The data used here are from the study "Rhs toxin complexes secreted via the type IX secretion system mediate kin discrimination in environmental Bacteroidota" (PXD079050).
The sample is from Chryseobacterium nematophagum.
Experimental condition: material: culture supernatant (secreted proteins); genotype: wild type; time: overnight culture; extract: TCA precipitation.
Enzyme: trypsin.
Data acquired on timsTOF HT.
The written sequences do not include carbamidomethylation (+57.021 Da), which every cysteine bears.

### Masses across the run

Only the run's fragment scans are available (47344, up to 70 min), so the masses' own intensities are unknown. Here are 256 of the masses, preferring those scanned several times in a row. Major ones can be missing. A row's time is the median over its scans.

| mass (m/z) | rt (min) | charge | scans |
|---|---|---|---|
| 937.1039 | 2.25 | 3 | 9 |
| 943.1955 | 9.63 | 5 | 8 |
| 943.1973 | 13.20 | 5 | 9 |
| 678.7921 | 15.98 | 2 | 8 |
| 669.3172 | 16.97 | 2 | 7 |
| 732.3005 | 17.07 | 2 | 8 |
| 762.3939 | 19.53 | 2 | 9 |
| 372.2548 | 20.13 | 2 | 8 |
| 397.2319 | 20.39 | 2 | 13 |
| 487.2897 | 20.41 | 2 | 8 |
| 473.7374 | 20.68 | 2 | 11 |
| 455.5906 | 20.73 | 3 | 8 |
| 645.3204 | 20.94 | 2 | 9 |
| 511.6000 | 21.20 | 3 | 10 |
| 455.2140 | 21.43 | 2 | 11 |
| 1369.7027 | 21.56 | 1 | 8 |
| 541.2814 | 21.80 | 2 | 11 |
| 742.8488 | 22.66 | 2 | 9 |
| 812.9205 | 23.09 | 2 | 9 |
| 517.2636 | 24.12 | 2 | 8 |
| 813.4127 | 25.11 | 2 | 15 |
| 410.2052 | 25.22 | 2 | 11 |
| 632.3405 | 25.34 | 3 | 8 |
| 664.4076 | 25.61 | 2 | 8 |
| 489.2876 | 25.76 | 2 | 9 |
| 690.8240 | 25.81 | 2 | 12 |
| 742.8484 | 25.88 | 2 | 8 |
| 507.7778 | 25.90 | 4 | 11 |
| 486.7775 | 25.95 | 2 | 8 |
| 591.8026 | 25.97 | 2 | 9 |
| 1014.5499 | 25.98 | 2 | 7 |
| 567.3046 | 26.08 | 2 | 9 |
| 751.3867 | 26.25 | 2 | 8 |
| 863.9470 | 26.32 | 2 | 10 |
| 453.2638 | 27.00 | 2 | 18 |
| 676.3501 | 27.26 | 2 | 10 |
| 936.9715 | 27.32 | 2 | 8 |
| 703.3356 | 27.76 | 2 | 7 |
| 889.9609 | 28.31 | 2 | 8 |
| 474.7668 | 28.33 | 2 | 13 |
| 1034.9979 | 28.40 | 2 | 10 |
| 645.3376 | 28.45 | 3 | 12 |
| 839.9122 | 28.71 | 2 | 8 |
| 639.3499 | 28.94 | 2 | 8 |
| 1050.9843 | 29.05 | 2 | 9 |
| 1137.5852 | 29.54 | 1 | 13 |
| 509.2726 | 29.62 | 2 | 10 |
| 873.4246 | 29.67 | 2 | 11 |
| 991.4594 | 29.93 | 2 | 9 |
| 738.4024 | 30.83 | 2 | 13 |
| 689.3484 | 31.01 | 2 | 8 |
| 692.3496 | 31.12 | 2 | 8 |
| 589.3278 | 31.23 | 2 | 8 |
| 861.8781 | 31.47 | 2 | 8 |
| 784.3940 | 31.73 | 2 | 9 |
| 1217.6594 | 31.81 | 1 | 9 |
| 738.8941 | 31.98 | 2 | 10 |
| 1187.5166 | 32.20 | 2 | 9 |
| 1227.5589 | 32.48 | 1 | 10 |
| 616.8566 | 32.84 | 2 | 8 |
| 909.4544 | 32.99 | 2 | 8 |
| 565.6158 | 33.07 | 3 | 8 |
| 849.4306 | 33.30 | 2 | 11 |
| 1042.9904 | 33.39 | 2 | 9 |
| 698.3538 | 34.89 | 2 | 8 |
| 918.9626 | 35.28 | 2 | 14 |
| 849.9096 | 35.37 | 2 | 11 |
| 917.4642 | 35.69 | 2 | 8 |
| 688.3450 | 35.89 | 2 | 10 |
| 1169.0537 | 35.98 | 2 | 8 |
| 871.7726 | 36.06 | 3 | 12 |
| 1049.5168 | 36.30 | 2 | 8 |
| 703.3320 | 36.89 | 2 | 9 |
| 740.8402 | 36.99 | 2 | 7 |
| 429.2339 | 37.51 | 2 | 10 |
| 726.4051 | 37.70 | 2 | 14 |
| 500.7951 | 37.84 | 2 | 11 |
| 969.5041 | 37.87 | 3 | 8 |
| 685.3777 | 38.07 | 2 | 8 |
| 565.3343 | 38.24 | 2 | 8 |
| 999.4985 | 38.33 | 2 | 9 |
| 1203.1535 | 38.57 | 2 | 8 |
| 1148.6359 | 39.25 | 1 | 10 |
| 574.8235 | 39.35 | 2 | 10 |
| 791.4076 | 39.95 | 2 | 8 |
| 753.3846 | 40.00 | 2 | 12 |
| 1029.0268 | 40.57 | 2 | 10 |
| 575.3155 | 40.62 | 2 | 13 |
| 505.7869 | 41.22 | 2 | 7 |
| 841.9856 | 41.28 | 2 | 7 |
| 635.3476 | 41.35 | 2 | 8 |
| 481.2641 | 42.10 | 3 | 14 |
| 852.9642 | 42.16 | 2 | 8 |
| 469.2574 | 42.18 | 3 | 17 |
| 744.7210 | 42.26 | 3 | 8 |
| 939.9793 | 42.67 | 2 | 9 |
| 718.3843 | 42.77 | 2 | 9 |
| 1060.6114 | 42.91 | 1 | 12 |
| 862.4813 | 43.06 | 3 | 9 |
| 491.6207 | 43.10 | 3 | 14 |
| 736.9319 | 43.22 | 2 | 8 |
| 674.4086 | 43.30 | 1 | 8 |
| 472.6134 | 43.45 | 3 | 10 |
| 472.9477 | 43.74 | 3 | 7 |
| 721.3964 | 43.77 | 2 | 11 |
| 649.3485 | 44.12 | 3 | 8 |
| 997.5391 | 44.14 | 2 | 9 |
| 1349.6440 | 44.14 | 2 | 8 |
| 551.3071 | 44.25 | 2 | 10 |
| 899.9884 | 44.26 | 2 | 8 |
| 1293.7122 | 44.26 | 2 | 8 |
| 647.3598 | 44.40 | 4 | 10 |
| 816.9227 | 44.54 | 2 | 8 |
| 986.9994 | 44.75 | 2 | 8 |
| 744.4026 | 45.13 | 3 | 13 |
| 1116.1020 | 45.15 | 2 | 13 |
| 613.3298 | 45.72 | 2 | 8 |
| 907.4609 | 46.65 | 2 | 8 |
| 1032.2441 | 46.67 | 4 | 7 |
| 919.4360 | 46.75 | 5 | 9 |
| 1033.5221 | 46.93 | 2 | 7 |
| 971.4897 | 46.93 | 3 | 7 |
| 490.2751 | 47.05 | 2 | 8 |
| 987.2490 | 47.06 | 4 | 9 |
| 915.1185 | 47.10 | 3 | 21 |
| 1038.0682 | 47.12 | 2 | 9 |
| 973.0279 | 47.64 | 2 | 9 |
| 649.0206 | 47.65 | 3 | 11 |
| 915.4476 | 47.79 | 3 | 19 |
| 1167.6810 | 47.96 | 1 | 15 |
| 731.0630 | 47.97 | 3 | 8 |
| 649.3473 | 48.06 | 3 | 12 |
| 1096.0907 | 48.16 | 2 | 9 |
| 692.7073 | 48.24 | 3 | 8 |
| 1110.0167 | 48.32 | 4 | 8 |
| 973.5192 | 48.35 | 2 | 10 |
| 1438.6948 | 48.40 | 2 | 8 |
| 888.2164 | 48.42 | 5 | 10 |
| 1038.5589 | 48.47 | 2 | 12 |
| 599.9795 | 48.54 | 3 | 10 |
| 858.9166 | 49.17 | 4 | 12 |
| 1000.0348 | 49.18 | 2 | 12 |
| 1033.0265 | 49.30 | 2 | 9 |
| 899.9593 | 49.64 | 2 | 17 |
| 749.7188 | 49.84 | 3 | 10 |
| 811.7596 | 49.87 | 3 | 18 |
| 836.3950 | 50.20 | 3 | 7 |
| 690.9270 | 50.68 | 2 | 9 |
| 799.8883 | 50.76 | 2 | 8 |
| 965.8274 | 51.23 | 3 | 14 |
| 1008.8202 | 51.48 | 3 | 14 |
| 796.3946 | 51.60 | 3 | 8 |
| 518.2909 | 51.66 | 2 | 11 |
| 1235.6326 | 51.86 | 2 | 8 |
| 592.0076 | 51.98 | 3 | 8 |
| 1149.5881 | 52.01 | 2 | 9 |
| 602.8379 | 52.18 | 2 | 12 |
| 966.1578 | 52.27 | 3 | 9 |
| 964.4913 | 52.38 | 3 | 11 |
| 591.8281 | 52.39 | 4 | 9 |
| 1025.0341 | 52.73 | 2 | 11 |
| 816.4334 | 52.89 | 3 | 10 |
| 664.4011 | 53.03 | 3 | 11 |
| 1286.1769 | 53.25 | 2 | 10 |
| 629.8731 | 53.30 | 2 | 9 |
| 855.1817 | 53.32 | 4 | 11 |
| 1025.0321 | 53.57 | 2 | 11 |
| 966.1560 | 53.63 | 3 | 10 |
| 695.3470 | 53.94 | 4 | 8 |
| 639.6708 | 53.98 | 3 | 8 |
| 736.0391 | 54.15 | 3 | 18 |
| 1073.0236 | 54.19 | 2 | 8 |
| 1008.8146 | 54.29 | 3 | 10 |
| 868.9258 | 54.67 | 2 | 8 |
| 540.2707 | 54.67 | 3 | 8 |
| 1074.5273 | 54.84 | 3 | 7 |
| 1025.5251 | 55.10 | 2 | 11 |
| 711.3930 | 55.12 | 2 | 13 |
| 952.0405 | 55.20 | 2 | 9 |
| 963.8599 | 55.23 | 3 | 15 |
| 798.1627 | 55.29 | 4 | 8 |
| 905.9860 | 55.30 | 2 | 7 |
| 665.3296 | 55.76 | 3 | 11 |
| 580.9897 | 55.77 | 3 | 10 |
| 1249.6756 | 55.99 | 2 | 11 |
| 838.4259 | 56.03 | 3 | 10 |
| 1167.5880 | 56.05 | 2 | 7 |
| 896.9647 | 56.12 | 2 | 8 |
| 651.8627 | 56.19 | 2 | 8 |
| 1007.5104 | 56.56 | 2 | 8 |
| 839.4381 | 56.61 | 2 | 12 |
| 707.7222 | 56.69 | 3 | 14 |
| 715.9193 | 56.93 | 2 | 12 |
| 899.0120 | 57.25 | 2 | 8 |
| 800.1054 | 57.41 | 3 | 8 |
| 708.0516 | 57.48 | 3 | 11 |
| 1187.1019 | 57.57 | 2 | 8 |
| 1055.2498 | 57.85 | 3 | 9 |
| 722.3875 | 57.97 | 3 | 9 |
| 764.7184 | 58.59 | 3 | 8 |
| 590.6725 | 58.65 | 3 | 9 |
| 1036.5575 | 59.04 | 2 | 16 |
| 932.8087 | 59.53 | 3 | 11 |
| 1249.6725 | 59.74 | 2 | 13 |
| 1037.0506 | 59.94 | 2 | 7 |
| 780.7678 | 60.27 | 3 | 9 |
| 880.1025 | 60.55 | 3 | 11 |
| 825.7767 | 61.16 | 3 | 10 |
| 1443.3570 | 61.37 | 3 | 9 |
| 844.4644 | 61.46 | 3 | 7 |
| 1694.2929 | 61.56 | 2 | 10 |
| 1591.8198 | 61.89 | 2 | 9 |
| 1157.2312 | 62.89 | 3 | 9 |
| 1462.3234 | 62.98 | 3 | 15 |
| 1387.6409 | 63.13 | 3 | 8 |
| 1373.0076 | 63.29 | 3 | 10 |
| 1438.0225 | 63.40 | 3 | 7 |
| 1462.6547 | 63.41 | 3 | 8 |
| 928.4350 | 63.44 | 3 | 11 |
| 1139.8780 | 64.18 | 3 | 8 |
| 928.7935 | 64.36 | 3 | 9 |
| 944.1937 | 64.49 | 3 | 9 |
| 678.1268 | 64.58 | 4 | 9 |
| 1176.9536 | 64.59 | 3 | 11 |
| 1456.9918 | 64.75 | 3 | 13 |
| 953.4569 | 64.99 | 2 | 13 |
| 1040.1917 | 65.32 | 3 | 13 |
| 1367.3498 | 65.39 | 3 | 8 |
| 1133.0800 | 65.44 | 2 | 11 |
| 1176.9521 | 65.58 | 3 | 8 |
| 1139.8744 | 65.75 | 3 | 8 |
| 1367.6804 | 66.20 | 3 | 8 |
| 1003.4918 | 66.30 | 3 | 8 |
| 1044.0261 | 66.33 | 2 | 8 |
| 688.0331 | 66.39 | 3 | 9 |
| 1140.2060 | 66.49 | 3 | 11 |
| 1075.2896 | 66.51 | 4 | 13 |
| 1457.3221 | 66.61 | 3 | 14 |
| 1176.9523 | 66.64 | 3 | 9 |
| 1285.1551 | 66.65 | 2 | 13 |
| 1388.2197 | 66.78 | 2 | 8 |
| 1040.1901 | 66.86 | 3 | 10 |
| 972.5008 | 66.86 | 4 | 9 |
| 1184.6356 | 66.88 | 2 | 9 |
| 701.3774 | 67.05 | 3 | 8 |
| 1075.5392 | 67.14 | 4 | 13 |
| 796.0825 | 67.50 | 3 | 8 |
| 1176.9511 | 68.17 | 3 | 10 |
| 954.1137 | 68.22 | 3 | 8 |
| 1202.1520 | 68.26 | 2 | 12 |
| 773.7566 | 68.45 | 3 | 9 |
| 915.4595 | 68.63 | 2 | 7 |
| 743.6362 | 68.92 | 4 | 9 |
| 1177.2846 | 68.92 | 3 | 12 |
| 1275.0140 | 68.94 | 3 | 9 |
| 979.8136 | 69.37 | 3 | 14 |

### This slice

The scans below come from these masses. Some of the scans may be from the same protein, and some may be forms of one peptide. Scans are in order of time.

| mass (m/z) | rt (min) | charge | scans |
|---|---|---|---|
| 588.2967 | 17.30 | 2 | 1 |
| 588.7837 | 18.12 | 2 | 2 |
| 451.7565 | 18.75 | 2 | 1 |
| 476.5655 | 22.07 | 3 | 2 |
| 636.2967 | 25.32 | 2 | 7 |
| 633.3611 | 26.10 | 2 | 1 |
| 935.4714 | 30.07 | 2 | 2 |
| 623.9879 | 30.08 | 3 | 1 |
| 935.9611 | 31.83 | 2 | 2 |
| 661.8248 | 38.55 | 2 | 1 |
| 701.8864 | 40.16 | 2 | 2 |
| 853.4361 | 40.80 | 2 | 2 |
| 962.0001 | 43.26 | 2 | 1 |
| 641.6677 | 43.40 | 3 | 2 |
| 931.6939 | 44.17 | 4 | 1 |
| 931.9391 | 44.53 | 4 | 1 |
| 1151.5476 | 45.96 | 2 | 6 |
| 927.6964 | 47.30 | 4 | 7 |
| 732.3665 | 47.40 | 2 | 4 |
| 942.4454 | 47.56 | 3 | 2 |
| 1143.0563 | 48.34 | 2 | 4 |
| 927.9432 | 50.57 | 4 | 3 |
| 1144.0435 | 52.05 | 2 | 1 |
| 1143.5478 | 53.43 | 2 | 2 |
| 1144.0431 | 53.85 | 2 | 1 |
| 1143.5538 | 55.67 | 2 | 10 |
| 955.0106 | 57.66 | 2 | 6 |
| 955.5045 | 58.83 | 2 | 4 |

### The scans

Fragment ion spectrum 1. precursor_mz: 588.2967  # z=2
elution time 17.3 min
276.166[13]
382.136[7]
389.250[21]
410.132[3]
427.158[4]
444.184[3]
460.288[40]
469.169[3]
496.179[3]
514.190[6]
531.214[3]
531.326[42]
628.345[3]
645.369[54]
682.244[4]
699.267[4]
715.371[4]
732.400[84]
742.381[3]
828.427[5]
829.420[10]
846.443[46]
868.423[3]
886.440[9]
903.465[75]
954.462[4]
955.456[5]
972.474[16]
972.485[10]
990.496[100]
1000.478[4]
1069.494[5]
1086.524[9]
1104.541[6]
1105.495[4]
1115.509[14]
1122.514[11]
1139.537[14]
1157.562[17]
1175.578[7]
Peak assignments:
mz,ion
276.166,y2
389.250,y3
460.288,y4
531.326,y5
645.369,y6
732.400,y7
846.443,y8
903.465,y9
990.496,y10
1104.541,y11
444.184,b5
531.214,b6
628.345,y6-NH3
715.371,y7-NH3
828.427,y8-H2O
829.420,y8-NH3
886.440,y9-NH3
972.485,y10-H2O
1086.524,y11-H2O
427.158,b5-NH3
514.190,b6-NH3
699.267,b8-NH3
1175.578,p
Possible identities:
- ANSGNSNAAITR (99%)
Source protein: RHS repeat-associated core domain-containing protein (D1632_15395, A0A3M7L9P9)

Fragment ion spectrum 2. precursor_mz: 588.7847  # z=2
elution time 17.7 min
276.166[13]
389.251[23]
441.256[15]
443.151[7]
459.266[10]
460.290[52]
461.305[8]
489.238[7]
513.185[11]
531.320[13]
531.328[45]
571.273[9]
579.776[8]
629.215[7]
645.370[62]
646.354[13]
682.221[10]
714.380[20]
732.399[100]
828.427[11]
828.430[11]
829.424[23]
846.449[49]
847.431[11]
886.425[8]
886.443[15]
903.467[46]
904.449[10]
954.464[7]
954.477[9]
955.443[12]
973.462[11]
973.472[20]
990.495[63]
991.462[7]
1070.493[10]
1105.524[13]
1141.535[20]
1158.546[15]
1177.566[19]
Against scan 1, the neutral mass is about 0.98 Da heavier. Recurring here: scan 1's y3, y4, y5, y6, y7, y8, y9 and y10. Shifted by that mass: that scan's y11 to 1105.524.
Peak assignments:
mz,ion
276.166,y2
389.251,y3
460.290,y4
531.328,y5
645.370,y6
732.399,y7
846.449,y8
903.467,y9
990.495,y10
1105.524,y11
714.380,y7-H2O
828.430,y8-H2O
829.424,y8-NH3
886.443,y9-NH3
973.472,y10-NH3
629.215,b7-NH3
579.776,p-H2O(2+)
Possible identities:
- AN(+0.98)SGNSNAAITR (98%)
Source protein: RHS repeat-associated core domain-containing protein (D1632_15395, A0A3M7L9P9)

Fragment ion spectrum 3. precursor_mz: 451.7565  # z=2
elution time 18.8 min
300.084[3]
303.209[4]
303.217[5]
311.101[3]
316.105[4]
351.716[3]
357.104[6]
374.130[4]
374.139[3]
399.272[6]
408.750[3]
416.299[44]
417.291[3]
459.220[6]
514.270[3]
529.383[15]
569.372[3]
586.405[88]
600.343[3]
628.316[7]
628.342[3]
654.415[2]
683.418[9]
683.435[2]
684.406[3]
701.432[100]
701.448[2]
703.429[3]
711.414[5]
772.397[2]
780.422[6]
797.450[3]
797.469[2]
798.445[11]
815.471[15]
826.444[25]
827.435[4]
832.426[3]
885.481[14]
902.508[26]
Peak assignments:
mz,ion
303.217,y2
416.299,y3
529.383,y4
586.405,y5
701.432,y6
815.471,y7
374.130,b4
399.272,y3-NH3
569.372,y5-NH3
683.418,y6-H2O
684.406,y6-NH3
797.469,y7-H2O
798.445,y7-NH3
300.084,b3-NH3
357.104,b4-NH3
902.508,p
Possible identities:
- SNDGILKR (99%)
Source protein: RHS repeat-associated core domain-containing protein (D1632_15395, A0A3M7L9P9)

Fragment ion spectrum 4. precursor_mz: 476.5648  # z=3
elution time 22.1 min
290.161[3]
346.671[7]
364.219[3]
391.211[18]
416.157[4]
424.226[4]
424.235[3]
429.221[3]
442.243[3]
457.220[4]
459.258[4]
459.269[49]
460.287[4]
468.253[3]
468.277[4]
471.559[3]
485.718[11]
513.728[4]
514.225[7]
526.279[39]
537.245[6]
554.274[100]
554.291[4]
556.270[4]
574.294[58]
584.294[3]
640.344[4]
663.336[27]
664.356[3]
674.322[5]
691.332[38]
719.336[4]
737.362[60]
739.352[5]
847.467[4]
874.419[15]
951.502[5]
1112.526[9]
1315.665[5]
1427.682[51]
Peak assignments:
mz,ion
459.269,y4
574.294,y5
737.362,y6
874.419,y7
391.211,b3
554.274,b4
691.332,b5
513.728,b8(2+)
442.243,y4-NH3
537.245,b4-NH3
526.279,a4
663.336,a5
1427.682,p
416.157,int HYD
Possible identities:
- RYAYHYDGLNR (99%)
Source protein: RHS repeat-associated core domain-containing protein (D1632_15395, A0A3M7L9P9)

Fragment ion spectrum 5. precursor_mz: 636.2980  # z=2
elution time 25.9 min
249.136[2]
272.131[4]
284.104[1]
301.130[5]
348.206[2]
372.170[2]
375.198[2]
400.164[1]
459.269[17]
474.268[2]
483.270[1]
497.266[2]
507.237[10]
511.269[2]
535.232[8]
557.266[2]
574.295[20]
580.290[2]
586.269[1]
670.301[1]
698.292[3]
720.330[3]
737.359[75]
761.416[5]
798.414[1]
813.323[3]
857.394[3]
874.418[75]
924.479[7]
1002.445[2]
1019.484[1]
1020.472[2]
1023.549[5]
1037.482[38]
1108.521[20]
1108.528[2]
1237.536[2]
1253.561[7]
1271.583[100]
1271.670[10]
Against scan 4, this peptide measures about 156.09 Da lighter. Recurring here: scan 4's y4, y5, y6 and y7. Shifted by that mass: that scan's b5 to 535.232 (b4 here).
Peak assignments:
mz,ion
459.269,y4
574.295,y5
737.359,y6
874.418,y7
1037.482,y8
1108.521,y9
535.232,b4
698.292,b5
813.323,b6
557.266,y5-NH3
720.330,y6-NH3
857.394,y7-NH3
507.237,a4
670.301,a5
1271.583,p
301.130,int YH
372.170,int AYH
Possible identities:
- YAYHYDGLNR (99%)
Source protein: RHS repeat-associated core domain-containing protein (D1632_15395, A0A3M7L9P9)

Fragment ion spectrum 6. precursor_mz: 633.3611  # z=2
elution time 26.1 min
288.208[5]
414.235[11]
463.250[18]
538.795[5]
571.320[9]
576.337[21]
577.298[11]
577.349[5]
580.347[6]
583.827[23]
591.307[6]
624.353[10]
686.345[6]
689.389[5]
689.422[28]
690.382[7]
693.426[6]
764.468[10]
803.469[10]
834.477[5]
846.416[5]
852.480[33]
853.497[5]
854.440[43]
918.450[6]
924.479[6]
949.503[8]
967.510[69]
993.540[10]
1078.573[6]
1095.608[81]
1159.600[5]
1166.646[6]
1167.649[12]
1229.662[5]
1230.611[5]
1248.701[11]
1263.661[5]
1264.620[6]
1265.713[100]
Peak assignments:
mz,ion
463.250,y5
576.337,y6
689.422,y7
852.480,y8
967.510,y9
1095.608,y10
1166.646,y11
583.827,y11(2+)
414.235,b4
577.298,b5
690.382,b6
803.469,b7
834.477,y8-H2O
949.503,y9-H2O
1078.573,y10-NH3
624.353,p-H2O(2+)
1265.713,p
Possible identities:
- VAKN(+0.98)YILGGTTK (99%)
Source protein: RHS repeat-associated core domain-containing protein (D1632_15395, A0A3M7L9P9)

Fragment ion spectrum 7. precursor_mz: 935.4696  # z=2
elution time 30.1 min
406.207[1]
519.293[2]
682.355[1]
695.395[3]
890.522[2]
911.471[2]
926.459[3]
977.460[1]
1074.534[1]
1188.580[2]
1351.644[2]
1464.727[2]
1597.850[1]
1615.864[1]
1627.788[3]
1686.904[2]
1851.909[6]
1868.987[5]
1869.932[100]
Peak assignments:
mz,ion
695.395,y6
911.471,y8
1074.534,y9
1188.580,y10
1351.644,y11
1464.727,y12
1627.788,y13
406.207,b3
519.293,b4
682.355,b5
926.459,p-H2O(2+)
1869.932,p
Possible identities:
- NKYIYNYTDHLGNVR (99%)
Source protein: RHS repeat-associated core domain-containing protein (D1632_15395, A0A3M7L9P9)

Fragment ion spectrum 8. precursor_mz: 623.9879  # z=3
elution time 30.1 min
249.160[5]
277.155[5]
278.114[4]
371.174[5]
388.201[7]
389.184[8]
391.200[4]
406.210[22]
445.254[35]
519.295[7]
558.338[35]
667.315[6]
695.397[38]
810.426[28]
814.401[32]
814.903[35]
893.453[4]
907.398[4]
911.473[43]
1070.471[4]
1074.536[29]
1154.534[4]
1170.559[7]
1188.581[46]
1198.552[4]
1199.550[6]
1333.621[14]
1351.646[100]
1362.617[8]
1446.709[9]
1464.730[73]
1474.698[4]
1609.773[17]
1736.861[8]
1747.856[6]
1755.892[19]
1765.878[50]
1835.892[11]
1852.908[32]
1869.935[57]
Same neutral mass as scan 7, at another charge and at about the same time. The peaks in common include that scan's b3, b4, y6, y8, y9, y10, y11 and y12.
Peak assignments:
mz,ion
445.254,y4
558.338,y5
695.397,y6
810.426,y7
911.473,y8
1074.536,y9
1188.581,y10
1351.646,y11
1464.730,y12
814.401,y13(2+)
1755.892,y14
406.210,b3
519.295,b4
667.315,y11-H2O(2+)
1446.709,y12-H2O
1609.773,y13-H2O
388.201,b3-H2O
389.184,b3-NH3
1869.935,p
249.160,int YI-CO
277.155,int YI
278.114,int YN
391.200,int IYN
814.903,y13(2+)+i
Possible identities:
- NKYIYNYTDHLGNVR (90%)
Source protein: RHS repeat-associated core domain-containing protein (D1632_15395, A0A3M7L9P9)

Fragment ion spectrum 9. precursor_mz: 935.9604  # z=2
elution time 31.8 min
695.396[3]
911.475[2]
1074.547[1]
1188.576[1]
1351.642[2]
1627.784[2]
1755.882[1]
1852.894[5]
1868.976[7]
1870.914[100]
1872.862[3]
Against scan 8, the neutral mass is about 0.96 Da heavier. Shared peaks include scan 8's y6, y8, y10, y11 and y14.
Peak assignments:
mz,ion
695.396,y6
911.475,y8
1188.576,y10
1351.642,y11
1627.784,y13
1755.882,y14
1870.914,p
Possible identities:
- N(+0.98)KYIYNYTDHLGNVR (70%)
- NKYIYNYTDHLGNVR with an M+1 precursor (20%)
Source protein: RHS repeat-associated core domain-containing protein (D1632_15395, A0A3M7L9P9)

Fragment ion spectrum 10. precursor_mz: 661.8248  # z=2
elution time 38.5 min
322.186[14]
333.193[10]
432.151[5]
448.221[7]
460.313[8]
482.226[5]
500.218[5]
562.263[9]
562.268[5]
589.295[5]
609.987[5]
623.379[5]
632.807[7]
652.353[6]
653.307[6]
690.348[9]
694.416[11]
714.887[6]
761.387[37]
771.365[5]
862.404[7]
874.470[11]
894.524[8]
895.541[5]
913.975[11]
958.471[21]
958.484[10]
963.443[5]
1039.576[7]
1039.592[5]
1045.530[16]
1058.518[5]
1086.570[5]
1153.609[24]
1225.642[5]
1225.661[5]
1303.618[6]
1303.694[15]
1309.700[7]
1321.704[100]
Peak assignments:
mz,ion
333.193,y2
448.221,y3
690.348,y5
761.387,y6
874.470,y7
1045.530,y9
562.263,b5
432.151,b4-NH3
653.307,p-NH3(2+)
Possible identities:
- YNGNIAEIDWK (99%)
Source protein: RHS repeat-associated core domain-containing protein (D1632_15395, A0A3M7L9P9)

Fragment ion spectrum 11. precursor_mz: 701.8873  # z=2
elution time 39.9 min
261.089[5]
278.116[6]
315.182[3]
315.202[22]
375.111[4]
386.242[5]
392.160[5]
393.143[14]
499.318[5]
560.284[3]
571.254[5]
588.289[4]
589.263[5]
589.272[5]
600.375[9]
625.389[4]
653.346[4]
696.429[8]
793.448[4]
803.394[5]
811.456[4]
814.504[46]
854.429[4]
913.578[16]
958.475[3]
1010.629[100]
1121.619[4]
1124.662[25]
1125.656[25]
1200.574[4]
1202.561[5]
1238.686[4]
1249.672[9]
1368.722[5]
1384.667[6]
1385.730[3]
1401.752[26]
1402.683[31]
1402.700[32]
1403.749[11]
Peak assignments:
mz,ion
315.202,y3
386.242,y4
499.318,y5
600.375,y6
814.504,y8
913.578,y9
1010.629,y10
1125.656,y11
278.116,b2
393.143,b3
589.263,b5
803.394,b7
261.089,b2-NH3
571.254,b5-H2O
Possible identities:
- YNN(+0.98)PVLTTLAPAK (99%)
Source protein: RHS repeat-associated core domain-containing protein (D1632_15395, A0A3M7L9P9)

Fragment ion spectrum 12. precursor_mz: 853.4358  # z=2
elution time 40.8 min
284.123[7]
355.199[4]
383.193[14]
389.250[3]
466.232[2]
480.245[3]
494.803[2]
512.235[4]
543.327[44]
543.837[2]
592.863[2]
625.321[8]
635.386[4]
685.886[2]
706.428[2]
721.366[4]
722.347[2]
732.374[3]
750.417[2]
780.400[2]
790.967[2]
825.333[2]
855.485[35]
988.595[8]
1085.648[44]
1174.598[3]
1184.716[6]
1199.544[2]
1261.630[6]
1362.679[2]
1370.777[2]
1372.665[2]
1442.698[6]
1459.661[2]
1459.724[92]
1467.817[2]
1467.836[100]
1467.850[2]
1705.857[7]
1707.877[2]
Peak assignments:
mz,ion
389.250,y3
635.386,y5
750.417,y6
1174.598,y10
1261.630,y11
1362.679,y12
1459.724,y13
1442.698,y13-NH3
721.366,y13-H2O(2+)
1705.857,p
Possible identities:
- FVPTSGGYFDFVKNK (99%)
Source protein: RHS repeat-associated core domain-containing protein (D1632_15395, A0A3M7L9P9)

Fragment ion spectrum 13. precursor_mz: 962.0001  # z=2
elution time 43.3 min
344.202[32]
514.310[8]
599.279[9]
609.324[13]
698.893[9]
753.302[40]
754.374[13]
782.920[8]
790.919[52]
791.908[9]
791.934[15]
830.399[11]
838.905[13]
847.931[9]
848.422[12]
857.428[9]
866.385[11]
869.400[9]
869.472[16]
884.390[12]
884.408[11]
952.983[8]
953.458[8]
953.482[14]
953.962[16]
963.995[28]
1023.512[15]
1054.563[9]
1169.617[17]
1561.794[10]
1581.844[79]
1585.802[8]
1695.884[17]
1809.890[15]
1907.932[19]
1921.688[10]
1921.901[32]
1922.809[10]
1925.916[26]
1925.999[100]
Peak assignments:
mz,ion
609.324,y5
869.472,y7
1169.617,y10
790.919,y14(2+)
848.422,y15(2+)
1809.890,y16
754.374,b7
869.400,b8
952.983,p-H2O(2+)
953.482,p-NH3(2+)
Possible identities:
- INDPSNLN(+0.98)GKLFGYEIK (90%)
Source protein: RHS repeat-associated core domain-containing protein (D1632_15395, A0A3M7L9P9)

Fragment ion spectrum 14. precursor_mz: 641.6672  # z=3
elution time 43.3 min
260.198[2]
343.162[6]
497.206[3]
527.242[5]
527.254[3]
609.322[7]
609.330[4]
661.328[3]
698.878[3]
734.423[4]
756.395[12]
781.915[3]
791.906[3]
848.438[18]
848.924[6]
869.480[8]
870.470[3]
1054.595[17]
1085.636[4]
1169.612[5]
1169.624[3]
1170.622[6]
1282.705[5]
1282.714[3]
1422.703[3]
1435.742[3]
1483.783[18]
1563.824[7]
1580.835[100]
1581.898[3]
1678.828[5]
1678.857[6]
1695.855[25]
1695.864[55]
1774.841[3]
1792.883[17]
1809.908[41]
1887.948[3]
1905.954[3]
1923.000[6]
The same neutral mass as scan 13, at another charge and at about the same time. Shared peaks include scan 13's y5, y7, y10, y15(2+) and y16.
Peak assignments:
mz,ion
260.198,y2
609.322,y5
756.395,y6
869.480,y7
1054.595,y9
1169.624,y10
1282.705,y11
698.878,y12(2+)
1483.783,y13
1580.835,y14
1695.855,y15
848.438,y15(2+)
1809.908,y16
343.162,b3
527.242,b5
781.915,y14-H2O(2+)
1678.828,y15-NH3
1792.883,y16-NH3
1923.000,p
497.206,int FGYE
Possible identities:
- INDPSNLN(+0.98)GKLFGYEIK (99%)
Source protein: RHS repeat-associated core domain-containing protein (D1632_15395, A0A3M7L9P9)

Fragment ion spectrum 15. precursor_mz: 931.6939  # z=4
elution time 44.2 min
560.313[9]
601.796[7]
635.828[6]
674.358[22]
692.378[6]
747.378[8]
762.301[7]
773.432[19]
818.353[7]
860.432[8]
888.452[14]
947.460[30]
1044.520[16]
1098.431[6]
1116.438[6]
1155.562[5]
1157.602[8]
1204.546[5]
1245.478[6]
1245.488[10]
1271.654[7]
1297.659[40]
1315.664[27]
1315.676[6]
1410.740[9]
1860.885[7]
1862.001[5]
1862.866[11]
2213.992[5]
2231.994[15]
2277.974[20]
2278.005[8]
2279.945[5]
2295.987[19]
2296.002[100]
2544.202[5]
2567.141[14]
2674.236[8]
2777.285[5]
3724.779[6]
Peak assignments:
mz,ion
560.313,y5
674.358,y6
773.432,y7
888.452,y8
2295.987,y20
2567.141,y23
2777.285,y25
747.378,b6
947.460,b8
1044.520,b9
1157.602,b10
1315.664,b12
1155.562,b21(2+)
2544.202,b23
2231.994,y20-CH4SO
2277.974,y20-H2O
1297.659,b12-H2O
1410.740,b13-H2O
Possible identities:
- LLYGHYAEPLGTLPQADHFGESM(+15.99)EYDVNGNITR (90%)
Source protein: RHS repeat-associated core domain-containing protein (D1632_15395, A0A3M7L9P9)

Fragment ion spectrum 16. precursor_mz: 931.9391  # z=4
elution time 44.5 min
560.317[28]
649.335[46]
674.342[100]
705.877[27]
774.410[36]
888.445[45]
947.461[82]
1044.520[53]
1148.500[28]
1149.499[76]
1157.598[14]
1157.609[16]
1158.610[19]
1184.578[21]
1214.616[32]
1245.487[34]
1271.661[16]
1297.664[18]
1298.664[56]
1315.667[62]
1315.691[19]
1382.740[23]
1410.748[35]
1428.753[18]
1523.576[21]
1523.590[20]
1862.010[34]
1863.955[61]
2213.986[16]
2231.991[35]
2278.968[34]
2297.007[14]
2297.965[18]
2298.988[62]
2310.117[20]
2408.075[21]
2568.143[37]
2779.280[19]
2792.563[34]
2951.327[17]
Peak assignments:
mz,ion
560.317,y5
888.445,y8
1148.500,y20(2+)
947.461,b8
1044.520,b9
1157.598,b10
1214.616,b11
1315.667,b12
1428.753,b13
2310.117,b21
2951.327,b26
2231.991,y20-CH4SO
2278.968,y20-NH3
1297.664,b12-H2O
649.335,b12-H2O(2+)
1410.748,b13-H2O
705.877,b13-H2O(2+)
1158.610,b10+i
1298.664,b12-H2O+i
Possible identities:
- LLYGHYAEPLGTLPQADHFGESM(+15.99)EYDVNGNITR with an M+1 precursor (70%)
- LLYGHYAEPLGTLPQADHFGESM(+15.99)EYDVN(+0.98)GNITR (20%)
Source protein: RHS repeat-associated core domain-containing protein (D1632_15395, A0A3M7L9P9)

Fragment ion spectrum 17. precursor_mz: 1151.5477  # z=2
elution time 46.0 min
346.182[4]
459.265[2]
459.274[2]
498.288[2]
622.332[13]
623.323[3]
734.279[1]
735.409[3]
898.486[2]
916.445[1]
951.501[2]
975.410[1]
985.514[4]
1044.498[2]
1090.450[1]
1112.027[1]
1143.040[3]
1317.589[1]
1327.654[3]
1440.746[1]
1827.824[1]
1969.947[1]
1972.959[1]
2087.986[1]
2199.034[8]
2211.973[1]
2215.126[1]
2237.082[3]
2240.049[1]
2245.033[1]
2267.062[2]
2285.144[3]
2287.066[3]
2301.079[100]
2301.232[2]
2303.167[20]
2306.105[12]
Peak assignments:
mz,ion
346.182,y3
459.265,y4
622.332,y5
735.409,y6
898.486,y7
985.514,y8
1327.654,y11
1440.746,y12
734.279,b7
975.410,b9
1090.450,b10
1317.589,b12
1143.040,p-NH3(2+)
Possible identities:
- NTN(+0.98)GQAM(+15.99)QIDNLSYIYLGNR (40%)
- NTNGQ(+0.98)AM(+15.99)QIDNLSYIYLGNR (40%)
- N(+0.98)TNGQAM(+15.99)QIDNLSYIYLGNR (10%)
Source protein: RHS repeat-associated core domain-containing protein (D1632_15395, A0A3M7L9P9)

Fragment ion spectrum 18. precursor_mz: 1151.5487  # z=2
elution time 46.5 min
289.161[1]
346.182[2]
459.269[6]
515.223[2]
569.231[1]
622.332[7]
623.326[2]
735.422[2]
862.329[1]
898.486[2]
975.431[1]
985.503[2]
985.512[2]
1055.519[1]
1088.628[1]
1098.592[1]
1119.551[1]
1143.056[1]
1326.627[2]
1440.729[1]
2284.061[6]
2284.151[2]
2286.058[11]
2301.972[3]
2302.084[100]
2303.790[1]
Peak assignments:
mz,ion
289.161,y2
346.182,y3
459.269,y4
622.332,y5
735.422,y6
898.486,y7
985.512,y8
1098.592,y9
1440.729,y12
515.223,b5
862.329,b8
975.431,b9
569.231,b6-NH3
1119.551,p-CH4SO(2+)
2302.084,p
Possible identities:
- NTNGQAM(+15.99)Q(+0.98)IDNLSYIYLGNR (70%)
- NTNGQAM(+15.99)QIDNLSYIYLGNR with an M+1 precursor (20%)
- NTN(+0.98)GQAM(+15.99)QIDNLSYIYLGNR (5%)
Source protein: RHS repeat-associated core domain-containing protein (D1632_15395, A0A3M7L9P9)

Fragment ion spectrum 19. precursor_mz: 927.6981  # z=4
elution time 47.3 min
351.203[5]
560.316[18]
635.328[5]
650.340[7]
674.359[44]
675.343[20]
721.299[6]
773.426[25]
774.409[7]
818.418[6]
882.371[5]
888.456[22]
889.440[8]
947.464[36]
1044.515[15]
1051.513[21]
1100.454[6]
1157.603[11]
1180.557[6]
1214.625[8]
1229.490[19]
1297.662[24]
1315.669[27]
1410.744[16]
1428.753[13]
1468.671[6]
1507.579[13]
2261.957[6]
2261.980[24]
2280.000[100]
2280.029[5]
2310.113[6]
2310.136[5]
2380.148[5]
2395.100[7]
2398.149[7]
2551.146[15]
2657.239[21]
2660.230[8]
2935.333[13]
Relative to scan 15, the neutral mass is about 15.98 Da lighter. Shared peaks include that scan's b8, b9, b10, b12, y5, y6, y7 and y8. Shifted by that mass: scan 15's y20 to 2280.000, y23 to 2551.146.
Peak assignments:
mz,ion
560.316,y5
674.359,y6
773.426,y7
888.456,y8
1051.513,y9
1180.557,y10
2280.000,y20
2551.146,y23
818.418,b7
947.464,b8
1044.515,b9
1157.603,b10
1214.625,b11
1315.669,b12
1428.753,b13
2310.113,b21
2657.239,b24
2935.333,b26
2261.980,y20-H2O
1297.662,b12-H2O
1410.744,b13-H2O
2380.148,b22-NH3
Possible identities:
- LLYGHYAEPLGTLPQADHFGESMEYDVNGNITR (90%)
Source protein: RHS repeat-associated core domain-containing protein (D1632_15395, A0A3M7L9P9)

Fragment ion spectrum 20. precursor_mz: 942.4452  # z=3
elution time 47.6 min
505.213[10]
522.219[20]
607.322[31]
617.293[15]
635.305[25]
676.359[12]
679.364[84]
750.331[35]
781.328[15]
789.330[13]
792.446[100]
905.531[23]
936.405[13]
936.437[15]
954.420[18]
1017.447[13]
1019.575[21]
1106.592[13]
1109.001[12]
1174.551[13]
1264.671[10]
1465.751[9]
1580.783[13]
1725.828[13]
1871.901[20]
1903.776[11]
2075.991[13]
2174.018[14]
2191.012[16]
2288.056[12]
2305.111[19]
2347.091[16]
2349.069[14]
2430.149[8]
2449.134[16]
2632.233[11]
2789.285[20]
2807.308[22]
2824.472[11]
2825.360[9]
Peak assignments:
mz,ion
679.364,y7
792.446,y8
905.531,y9
1019.575,y10
1264.671,y13
676.359,y14(2+)
1465.751,y15
1580.783,y16
1871.901,y18
2075.991,y20
2191.012,y21
522.219,b4
635.305,b5
750.331,b6
954.420,b8
1725.828,y17-H2O
2449.134,y23-H2O
617.293,b5-H2O
936.405,b8-H2O
1903.776,b17-NH3
Possible identities:
- ETQYLDGFQYDNSGTSNILASSSSLK (99%)
Source protein: RHS repeat-associated core domain-containing protein (D1632_15395, A0A3M7L9P9)

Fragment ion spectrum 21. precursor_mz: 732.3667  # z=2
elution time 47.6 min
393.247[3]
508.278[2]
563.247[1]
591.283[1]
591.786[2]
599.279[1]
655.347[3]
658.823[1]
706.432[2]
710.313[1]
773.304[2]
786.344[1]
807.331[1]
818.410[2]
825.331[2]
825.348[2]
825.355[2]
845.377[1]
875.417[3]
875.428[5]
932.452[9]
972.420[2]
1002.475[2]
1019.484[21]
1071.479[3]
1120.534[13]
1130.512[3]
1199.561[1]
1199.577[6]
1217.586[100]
Relative to scan 12, this peptide measures about 242.14 Da lighter. Moved by the same mass: scan 12's y5 to 393.247 (y3 here), y6 to 508.278 (y4 here), y10 to 932.452 (y8 here), y11 to 1019.484 (y9 here), y12 to 1120.534 (y10 here).
Peak assignments:
mz,ion
393.247,y3
508.278,y4
655.347,y5
818.410,y6
875.428,y7
932.452,y8
1019.484,y9
1120.534,y10
1217.586,y11
1071.479,b10
1199.577,y11-H2O
563.247,int PTSGGY
Possible identities:
- FVPTSGGYFDFVK (99%)
Source protein: RHS repeat-associated core domain-containing protein (D1632_15395, A0A3M7L9P9)

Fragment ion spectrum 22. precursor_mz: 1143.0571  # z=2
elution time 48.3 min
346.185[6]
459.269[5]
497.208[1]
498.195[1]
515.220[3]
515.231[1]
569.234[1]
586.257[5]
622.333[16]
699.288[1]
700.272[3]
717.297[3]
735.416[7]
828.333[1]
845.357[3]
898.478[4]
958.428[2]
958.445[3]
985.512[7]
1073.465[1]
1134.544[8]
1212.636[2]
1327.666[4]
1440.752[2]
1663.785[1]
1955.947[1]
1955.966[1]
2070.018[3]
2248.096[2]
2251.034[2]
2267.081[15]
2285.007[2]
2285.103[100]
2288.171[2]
Peak assignments:
mz,ion
346.185,y3
459.269,y4
622.333,y5
735.416,y6
898.478,y7
985.512,y8
1212.636,y10
1327.666,y11
1440.752,y12
1955.966,y17
2070.018,y18
515.220,b5
586.257,b6
717.297,b7
845.357,b8
958.445,b9
1073.465,b10
1663.785,b15
497.208,b5-H2O
498.195,b5-NH3
569.234,b6-NH3
699.288,b7-H2O
700.272,b7-NH3
828.333,b8-NH3
1134.544,p-NH3(2+)
2285.103,p
Possible identities:
- NTNGQAMQIDNLSYIYLGNR (99%)
Source protein: RHS repeat-associated core domain-containing protein (D1632_15395, A0A3M7L9P9)

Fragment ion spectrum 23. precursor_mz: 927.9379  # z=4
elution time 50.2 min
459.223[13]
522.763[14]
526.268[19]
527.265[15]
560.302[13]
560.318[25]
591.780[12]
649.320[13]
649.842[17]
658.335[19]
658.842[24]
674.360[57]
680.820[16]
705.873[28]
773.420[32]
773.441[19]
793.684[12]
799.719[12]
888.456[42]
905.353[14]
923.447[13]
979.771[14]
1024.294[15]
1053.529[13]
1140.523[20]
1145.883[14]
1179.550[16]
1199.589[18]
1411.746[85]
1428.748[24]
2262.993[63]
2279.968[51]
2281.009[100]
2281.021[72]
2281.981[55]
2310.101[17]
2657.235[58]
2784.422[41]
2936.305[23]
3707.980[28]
Peak assignments:
mz,ion
560.318,y5
674.360,y6
773.420,y7
888.456,y8
526.268,y9(2+)
2281.009,y20
522.763,b9(2+)
658.335,b12(2+)
1428.748,b13
1199.589,b22(2+)
2936.305,b26
2262.993,y20-H2O
649.320,b12-H2O(2+)
705.873,b13-H2O(2+)
923.447,p-H2O(4+)
658.842,b12(2+)+i
Possible identities:
- LLYGHYAEPLGTLPQ(+0.98)ADHFGESMEYDVNGNITR (45%)
- LLYGHYAEPLGTLPQADHFGESMEYDVNGNITR with an M+1 precursor (35%)
Source protein: RHS repeat-associated core domain-containing protein (D1632_15395, A0A3M7L9P9), if the peptide is right

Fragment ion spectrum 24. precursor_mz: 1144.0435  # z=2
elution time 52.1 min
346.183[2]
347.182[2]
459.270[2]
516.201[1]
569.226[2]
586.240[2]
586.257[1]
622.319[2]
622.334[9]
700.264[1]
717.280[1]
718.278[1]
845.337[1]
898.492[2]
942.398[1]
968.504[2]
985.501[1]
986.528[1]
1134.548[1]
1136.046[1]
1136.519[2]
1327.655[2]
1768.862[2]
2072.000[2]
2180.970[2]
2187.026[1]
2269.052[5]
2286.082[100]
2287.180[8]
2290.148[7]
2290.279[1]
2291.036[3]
Peak assignments:
mz,ion
346.183,y3
459.270,y4
622.334,y5
898.492,y7
985.501,y8
1327.655,y11
516.201,b5
718.278,b7
569.226,b6-H2O
700.264,b7-H2O
942.398,b9-NH3
1134.548,p-H2O(2+)
2286.082,p
Possible identities:
- NTN(+0.98)GQAMQIDNLSYIYLGNR with an M+1 precursor (70%)
- NTN(+0.98)GQAMQ(+0.98)IDNLSYIYLGNR (10%)
Source protein: RHS repeat-associated core domain-containing protein (D1632_15395, A0A3M7L9P9), if the peptide is right

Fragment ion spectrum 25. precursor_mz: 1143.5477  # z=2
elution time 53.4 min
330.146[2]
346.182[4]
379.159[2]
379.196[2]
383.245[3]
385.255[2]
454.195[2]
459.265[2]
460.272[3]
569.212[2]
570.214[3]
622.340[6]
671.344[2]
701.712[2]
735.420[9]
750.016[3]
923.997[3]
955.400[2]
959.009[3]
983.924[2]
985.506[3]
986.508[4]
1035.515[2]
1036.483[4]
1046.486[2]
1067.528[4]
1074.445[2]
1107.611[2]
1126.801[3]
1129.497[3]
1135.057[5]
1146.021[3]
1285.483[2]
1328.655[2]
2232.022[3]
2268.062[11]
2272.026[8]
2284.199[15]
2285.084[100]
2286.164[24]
Peak assignments:
mz,ion
346.182,y3
459.265,y4
735.420,y6
985.506,y8
1074.445,b10
570.214,b6-NH3
Possible identities:
- NTN(+0.98)GQAMQIDNLSYIYLGNR (30%)
- NTNGQ(+0.98)AMQIDNLSYIYLGNR (30%)
- N(+0.98)TNGQAMQIDNLSYIYLGNR (15%)
- NTNGQAMQIDN(+0.98)LSYIYLGNR (10%)
Source protein: RHS repeat-associated core domain-containing protein (D1632_15395, A0A3M7L9P9), if the peptide is right

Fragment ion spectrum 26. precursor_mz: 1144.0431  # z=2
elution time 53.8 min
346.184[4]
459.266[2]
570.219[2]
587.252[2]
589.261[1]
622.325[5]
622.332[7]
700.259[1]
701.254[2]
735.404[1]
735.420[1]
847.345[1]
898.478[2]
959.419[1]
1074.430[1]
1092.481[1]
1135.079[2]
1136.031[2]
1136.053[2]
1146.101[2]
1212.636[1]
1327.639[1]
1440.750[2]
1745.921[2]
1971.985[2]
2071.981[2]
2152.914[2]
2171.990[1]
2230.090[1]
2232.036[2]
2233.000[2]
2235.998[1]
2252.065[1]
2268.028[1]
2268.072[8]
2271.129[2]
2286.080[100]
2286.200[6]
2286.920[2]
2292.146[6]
Peak assignments:
mz,ion
346.184,y3
459.266,y4
622.332,y5
735.420,y6
898.478,y7
1212.636,y10
1440.750,y12
959.419,b9
570.219,b6-NH3
701.254,b7-NH3
2286.080,p
Possible identities:
- NTN(+0.98)GQAMQIDNLSYIYLGNR with an M+1 precursor (80%)
- NTN(+0.98)GQAMQ(+0.98)IDNLSYIYLGNR (5%)
Source protein: RHS repeat-associated core domain-containing protein (D1632_15395, A0A3M7L9P9)

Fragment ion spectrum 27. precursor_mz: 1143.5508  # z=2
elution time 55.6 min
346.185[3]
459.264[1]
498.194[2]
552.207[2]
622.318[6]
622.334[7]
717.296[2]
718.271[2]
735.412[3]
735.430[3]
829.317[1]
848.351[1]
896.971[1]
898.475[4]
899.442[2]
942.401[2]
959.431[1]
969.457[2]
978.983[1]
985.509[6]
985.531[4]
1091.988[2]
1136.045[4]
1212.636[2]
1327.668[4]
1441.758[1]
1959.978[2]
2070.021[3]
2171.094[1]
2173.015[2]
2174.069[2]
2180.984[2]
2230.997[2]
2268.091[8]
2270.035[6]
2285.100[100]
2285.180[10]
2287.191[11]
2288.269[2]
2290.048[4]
Peak assignments:
mz,ion
346.185,y3
459.264,y4
622.334,y5
735.412,y6
898.475,y7
985.509,y8
1212.636,y10
1327.668,y11
978.983,y17(2+)
717.296,b7
959.431,b9
498.194,b5-NH3
829.317,b8-NH3
942.401,b9-NH3
Possible identities:
- NTNGQAMQ(+0.98)IDNLSYIYLGNR (45%)
- NTNGQ(+0.98)AMQIDNLSYIYLGNR (25%)
- NTN(+0.98)GQAMQIDNLSYIYLGNR (15%)
- N(+0.98)TNGQAMQIDNLSYIYLGNR (5%)
Source protein: RHS repeat-associated core domain-containing protein (D1632_15395, A0A3M7L9P9)

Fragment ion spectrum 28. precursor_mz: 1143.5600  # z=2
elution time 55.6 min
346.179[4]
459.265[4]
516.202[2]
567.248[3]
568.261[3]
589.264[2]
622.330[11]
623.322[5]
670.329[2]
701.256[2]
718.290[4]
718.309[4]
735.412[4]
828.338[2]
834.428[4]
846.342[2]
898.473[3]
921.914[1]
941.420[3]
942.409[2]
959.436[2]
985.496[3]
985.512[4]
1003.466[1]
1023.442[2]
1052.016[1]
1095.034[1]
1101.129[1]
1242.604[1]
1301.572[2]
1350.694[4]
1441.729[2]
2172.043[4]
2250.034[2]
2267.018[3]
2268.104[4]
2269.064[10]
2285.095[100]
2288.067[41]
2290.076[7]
Against scan 22, this peptide measures about 1.01 Da heavier. The peaks in common include scan 22's y3, y4, y5, y6, y7 and y8. Shifted by that mass: scan 22's b7 to 718.290, b9 to 959.436.
Peak assignments:
mz,ion
346.179,y3
459.265,y4
622.330,y5
735.412,y6
898.473,y7
985.512,y8
2172.043,y19
516.202,b5
718.290,b7
846.342,b8
959.436,b9
1301.572,b12
701.256,b7-NH3
828.338,b8-H2O
941.420,b9-H2O
942.409,b9-NH3
Possible identities:
- NTN(+0.98)GQAMQIDNLSYIYLGNR (65%)
- NTNGQ(+0.98)AMQIDNLSYIYLGNR (20%)
Source protein: RHS repeat-associated core domain-containing protein (D1632_15395, A0A3M7L9P9)

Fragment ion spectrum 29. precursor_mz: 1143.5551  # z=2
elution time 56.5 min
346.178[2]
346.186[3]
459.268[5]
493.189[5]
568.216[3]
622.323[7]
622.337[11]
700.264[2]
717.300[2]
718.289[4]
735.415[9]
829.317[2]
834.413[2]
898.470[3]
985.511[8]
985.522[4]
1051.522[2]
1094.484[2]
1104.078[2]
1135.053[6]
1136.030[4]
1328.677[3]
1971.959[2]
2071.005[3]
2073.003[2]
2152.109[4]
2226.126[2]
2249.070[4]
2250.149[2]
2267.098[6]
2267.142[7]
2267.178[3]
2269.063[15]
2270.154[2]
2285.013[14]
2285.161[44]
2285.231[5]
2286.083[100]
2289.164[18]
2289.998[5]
Peak assignments:
mz,ion
346.186,y3
459.268,y4
622.337,y5
735.415,y6
898.470,y7
985.511,y8
2071.005,y18
718.289,b7
700.264,b7-H2O
829.317,b8-NH3
1135.053,p-NH3(2+)
2286.083,p
Possible identities:
- NTN(+0.98)GQAMQIDNLSYIYLGNR (40%)
- NTNGQAMQ(+0.98)IDNLSYIYLGNR (30%)
- NTNGQ(+0.98)AMQIDNLSYIYLGNR (10%)
Source protein: RHS repeat-associated core domain-containing protein (D1632_15395, A0A3M7L9P9), if the peptide is right

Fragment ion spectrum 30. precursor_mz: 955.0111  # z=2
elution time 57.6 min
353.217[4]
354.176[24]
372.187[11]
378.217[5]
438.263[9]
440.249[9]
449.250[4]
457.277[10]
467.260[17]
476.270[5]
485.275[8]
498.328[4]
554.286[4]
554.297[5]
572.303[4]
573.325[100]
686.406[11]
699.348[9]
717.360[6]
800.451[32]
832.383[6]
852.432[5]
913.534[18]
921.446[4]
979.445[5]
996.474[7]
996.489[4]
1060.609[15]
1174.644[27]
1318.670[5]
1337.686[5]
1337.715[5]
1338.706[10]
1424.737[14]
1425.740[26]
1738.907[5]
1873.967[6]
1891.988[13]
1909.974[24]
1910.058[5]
Peak assignments:
mz,ion
476.270,y4
573.325,y5
686.406,y6
800.451,y7
913.534,y8
457.277,y8(2+)
1060.609,y9
1174.644,y10
1337.715,y11
1424.737,y12
1738.907,y15
372.187,b4
485.275,b5
572.303,b6
996.474,b9
354.176,b4-H2O
467.260,b5-H2O
554.297,b6-H2O
717.360,b7-H2O
832.383,b8-NH3
979.445,b9-NH3
1318.670,b12-H2O
Possible identities:
- GINSISYNFLNLPSEIK (99%)
Source protein: RHS repeat-associated core domain-containing protein (D1632_15395, A0A3M7L9P9)

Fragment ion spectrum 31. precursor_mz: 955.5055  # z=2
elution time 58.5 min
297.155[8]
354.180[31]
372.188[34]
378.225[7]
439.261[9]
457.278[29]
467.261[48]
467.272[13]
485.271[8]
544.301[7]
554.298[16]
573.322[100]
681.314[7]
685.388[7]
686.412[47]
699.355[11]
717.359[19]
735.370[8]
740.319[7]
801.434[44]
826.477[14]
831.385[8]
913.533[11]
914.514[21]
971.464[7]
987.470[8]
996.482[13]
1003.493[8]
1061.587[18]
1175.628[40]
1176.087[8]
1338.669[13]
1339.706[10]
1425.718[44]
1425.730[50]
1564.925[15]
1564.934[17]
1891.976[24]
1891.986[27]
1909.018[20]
Relative to scan 30, this peptide measures about 0.99 Da heavier. The peaks in common include scan 30's b4, b5, b9, y5 and y6. Moved by the same mass: scan 30's y7 to 801.434, y8 to 914.514, y9 to 1061.587, y10 to 1175.628, y12 to 1425.730.
Peak assignments:
mz,ion
573.322,y5
686.412,y6
801.434,y7
914.514,y8
1061.587,y9
1175.628,y10
1338.669,y11
1425.730,y12
372.188,b4
485.271,b5
735.370,b7
996.482,b9
354.180,b4-H2O
467.261,b5-H2O
554.298,b6-H2O
717.359,b7-H2O
831.385,b8-H2O
457.278,a5
Possible identities:
- GINSISYNFLN(+0.98)LPSEIK (99%)
Source protein: RHS repeat-associated core domain-containing protein (D1632_15395, A0A3M7L9P9)

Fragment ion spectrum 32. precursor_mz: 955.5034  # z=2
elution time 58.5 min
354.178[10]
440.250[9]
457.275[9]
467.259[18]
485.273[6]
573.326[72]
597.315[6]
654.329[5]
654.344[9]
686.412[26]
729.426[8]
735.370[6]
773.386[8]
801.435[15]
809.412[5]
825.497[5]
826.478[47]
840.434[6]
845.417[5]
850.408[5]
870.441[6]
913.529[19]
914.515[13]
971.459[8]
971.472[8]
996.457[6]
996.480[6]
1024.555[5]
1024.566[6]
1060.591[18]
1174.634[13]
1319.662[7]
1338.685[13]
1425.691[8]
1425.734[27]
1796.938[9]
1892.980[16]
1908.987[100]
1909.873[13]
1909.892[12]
Same precursor as scan 31 and at about the same time. Recurring here: that scan's b7, b9, y5, y6, y7, y8, y11 and y12.
Peak assignments:
mz,ion
573.326,y5
686.412,y6
801.435,y7
914.515,y8
1338.685,y11
1425.734,y12
870.441,y15(2+)
485.273,b5
735.370,b7
996.480,b9
354.178,b4-H2O
467.259,b5-H2O
1319.662,b12-H2O
457.275,a5
Possible identities:
- GINSISYNFLN(+0.98)LPSEIK (95%)
Source protein: RHS repeat-associated core domain-containing protein (D1632_15395, A0A3M7L9P9)

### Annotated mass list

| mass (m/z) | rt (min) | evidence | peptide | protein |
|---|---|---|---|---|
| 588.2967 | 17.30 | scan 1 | ANSGNSNAAITR | RHS repeat-associated core domain-containing protein (A0A3M7L9P9) |
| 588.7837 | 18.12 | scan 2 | AN(+0.98)SGNSNAAITR | RHS repeat-associated core domain-containing protein (A0A3M7L9P9) |
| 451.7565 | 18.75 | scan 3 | SNDGILKR | RHS repeat-associated core domain-containing protein (A0A3M7L9P9) |
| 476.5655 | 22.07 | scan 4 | RYAYHYDGLNR | RHS repeat-associated core domain-containing protein (A0A3M7L9P9) |
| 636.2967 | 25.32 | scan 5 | YAYHYDGLNR | RHS repeat-associated core domain-containing protein (A0A3M7L9P9) |
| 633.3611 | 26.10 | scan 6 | VAKN(+0.98)YILGGTTK | RHS repeat-associated core domain-containing protein (A0A3M7L9P9) |
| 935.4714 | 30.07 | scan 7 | NKYIYNYTDHLGNVR | RHS repeat-associated core domain-containing protein (A0A3M7L9P9) |
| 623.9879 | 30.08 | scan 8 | NKYIYNYTDHLGNVR | RHS repeat-associated core domain-containing protein (A0A3M7L9P9) |
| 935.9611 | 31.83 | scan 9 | N(+0.98)KYIYNYTDHLGNVR (uncertain) | RHS repeat-associated core domain-containing protein (A0A3M7L9P9) |
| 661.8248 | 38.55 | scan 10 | YNGNIAEIDWK | RHS repeat-associated core domain-containing protein (A0A3M7L9P9) |
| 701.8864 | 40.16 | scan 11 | YNN(+0.98)PVLTTLAPAK | RHS repeat-associated core domain-containing protein (A0A3M7L9P9) |
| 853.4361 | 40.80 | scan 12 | FVPTSGGYFDFVKNK | RHS repeat-associated core domain-containing protein (A0A3M7L9P9) |
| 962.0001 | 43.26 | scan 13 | INDPSNLN(+0.98)GKLFGYEIK | RHS repeat-associated core domain-containing protein (A0A3M7L9P9) |
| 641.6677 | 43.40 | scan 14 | INDPSNLN(+0.98)GKLFGYEIK | RHS repeat-associated core domain-containing protein (A0A3M7L9P9) |
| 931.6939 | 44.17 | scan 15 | LLYGHYAEPLGTLPQADHFGESM(+15.99)EYDVNGNITR | RHS repeat-associated core domain-containing protein (A0A3M7L9P9) |
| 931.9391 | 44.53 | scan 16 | LLYGHYAEPLGTLPQADHFGESM(+15.99)EYDVNGNITR with an M+1 precursor (modification uncertain) | RHS repeat-associated core domain-containing protein (A0A3M7L9P9) |
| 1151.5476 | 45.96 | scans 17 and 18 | NTNGQAM(+15.99)Q(+0.98)IDNLSYIYLGNR (modification uncertain) | RHS repeat-associated core domain-containing protein (A0A3M7L9P9) |
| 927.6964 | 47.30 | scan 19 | LLYGHYAEPLGTLPQADHFGESMEYDVNGNITR | RHS repeat-associated core domain-containing protein (A0A3M7L9P9) |
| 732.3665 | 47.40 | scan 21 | FVPTSGGYFDFVK | RHS repeat-associated core domain-containing protein (A0A3M7L9P9) |
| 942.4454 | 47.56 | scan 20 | ETQYLDGFQYDNSGTSNILASSSSLK | RHS repeat-associated core domain-containing protein (A0A3M7L9P9) |
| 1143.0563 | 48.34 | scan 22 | NTNGQAMQIDNLSYIYLGNR | RHS repeat-associated core domain-containing protein (A0A3M7L9P9) |
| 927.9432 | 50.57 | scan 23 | LLYGHYAEPLGTLPQ(+0.98)ADHFGESMEYDVNGNITR (only a guess) | RHS repeat-associated core domain-containing protein (A0A3M7L9P9), if the peptide is right |
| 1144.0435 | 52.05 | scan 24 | NTN(+0.98)GQAMQIDNLSYIYLGNR with an M+1 precursor (uncertain) | RHS repeat-associated core domain-containing protein (A0A3M7L9P9), if the peptide is right |
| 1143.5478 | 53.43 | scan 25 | NTN(+0.98)GQAMQIDNLSYIYLGNR (only a guess) | RHS repeat-associated core domain-containing protein (A0A3M7L9P9), if the peptide is right |
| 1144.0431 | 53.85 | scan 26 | NTN(+0.98)GQAMQIDNLSYIYLGNR with an M+1 precursor (uncertain) | RHS repeat-associated core domain-containing protein (A0A3M7L9P9) |
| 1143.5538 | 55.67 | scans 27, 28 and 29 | NTN(+0.98)GQAMQIDNLSYIYLGNR (site uncertain) | RHS repeat-associated core domain-containing protein (A0A3M7L9P9) |
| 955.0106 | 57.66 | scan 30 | GINSISYNFLNLPSEIK | RHS repeat-associated core domain-containing protein (A0A3M7L9P9) |
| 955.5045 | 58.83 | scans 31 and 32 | GINSISYNFLN(+0.98)LPSEIK | RHS repeat-associated core domain-containing protein (A0A3M7L9P9) |

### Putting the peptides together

- Scans 1, 2, 3, 4, 5, 6, 7, 8, 9, 10, 11, 12, 13, 14, 15, 16, 17, 18, 19, 20, 21, 22, 26, 27, 28, 30, 31 and 32: 15 peptides of RHS repeat-associated core domain-containing protein (D1632_15395, A0A3M7L9P9). These scans cover residues 552-592, 594-644, 651-670, 706-734 and 744-809 of its 1097 residues. Scans 23, 24, 25 and 29 may belong here too.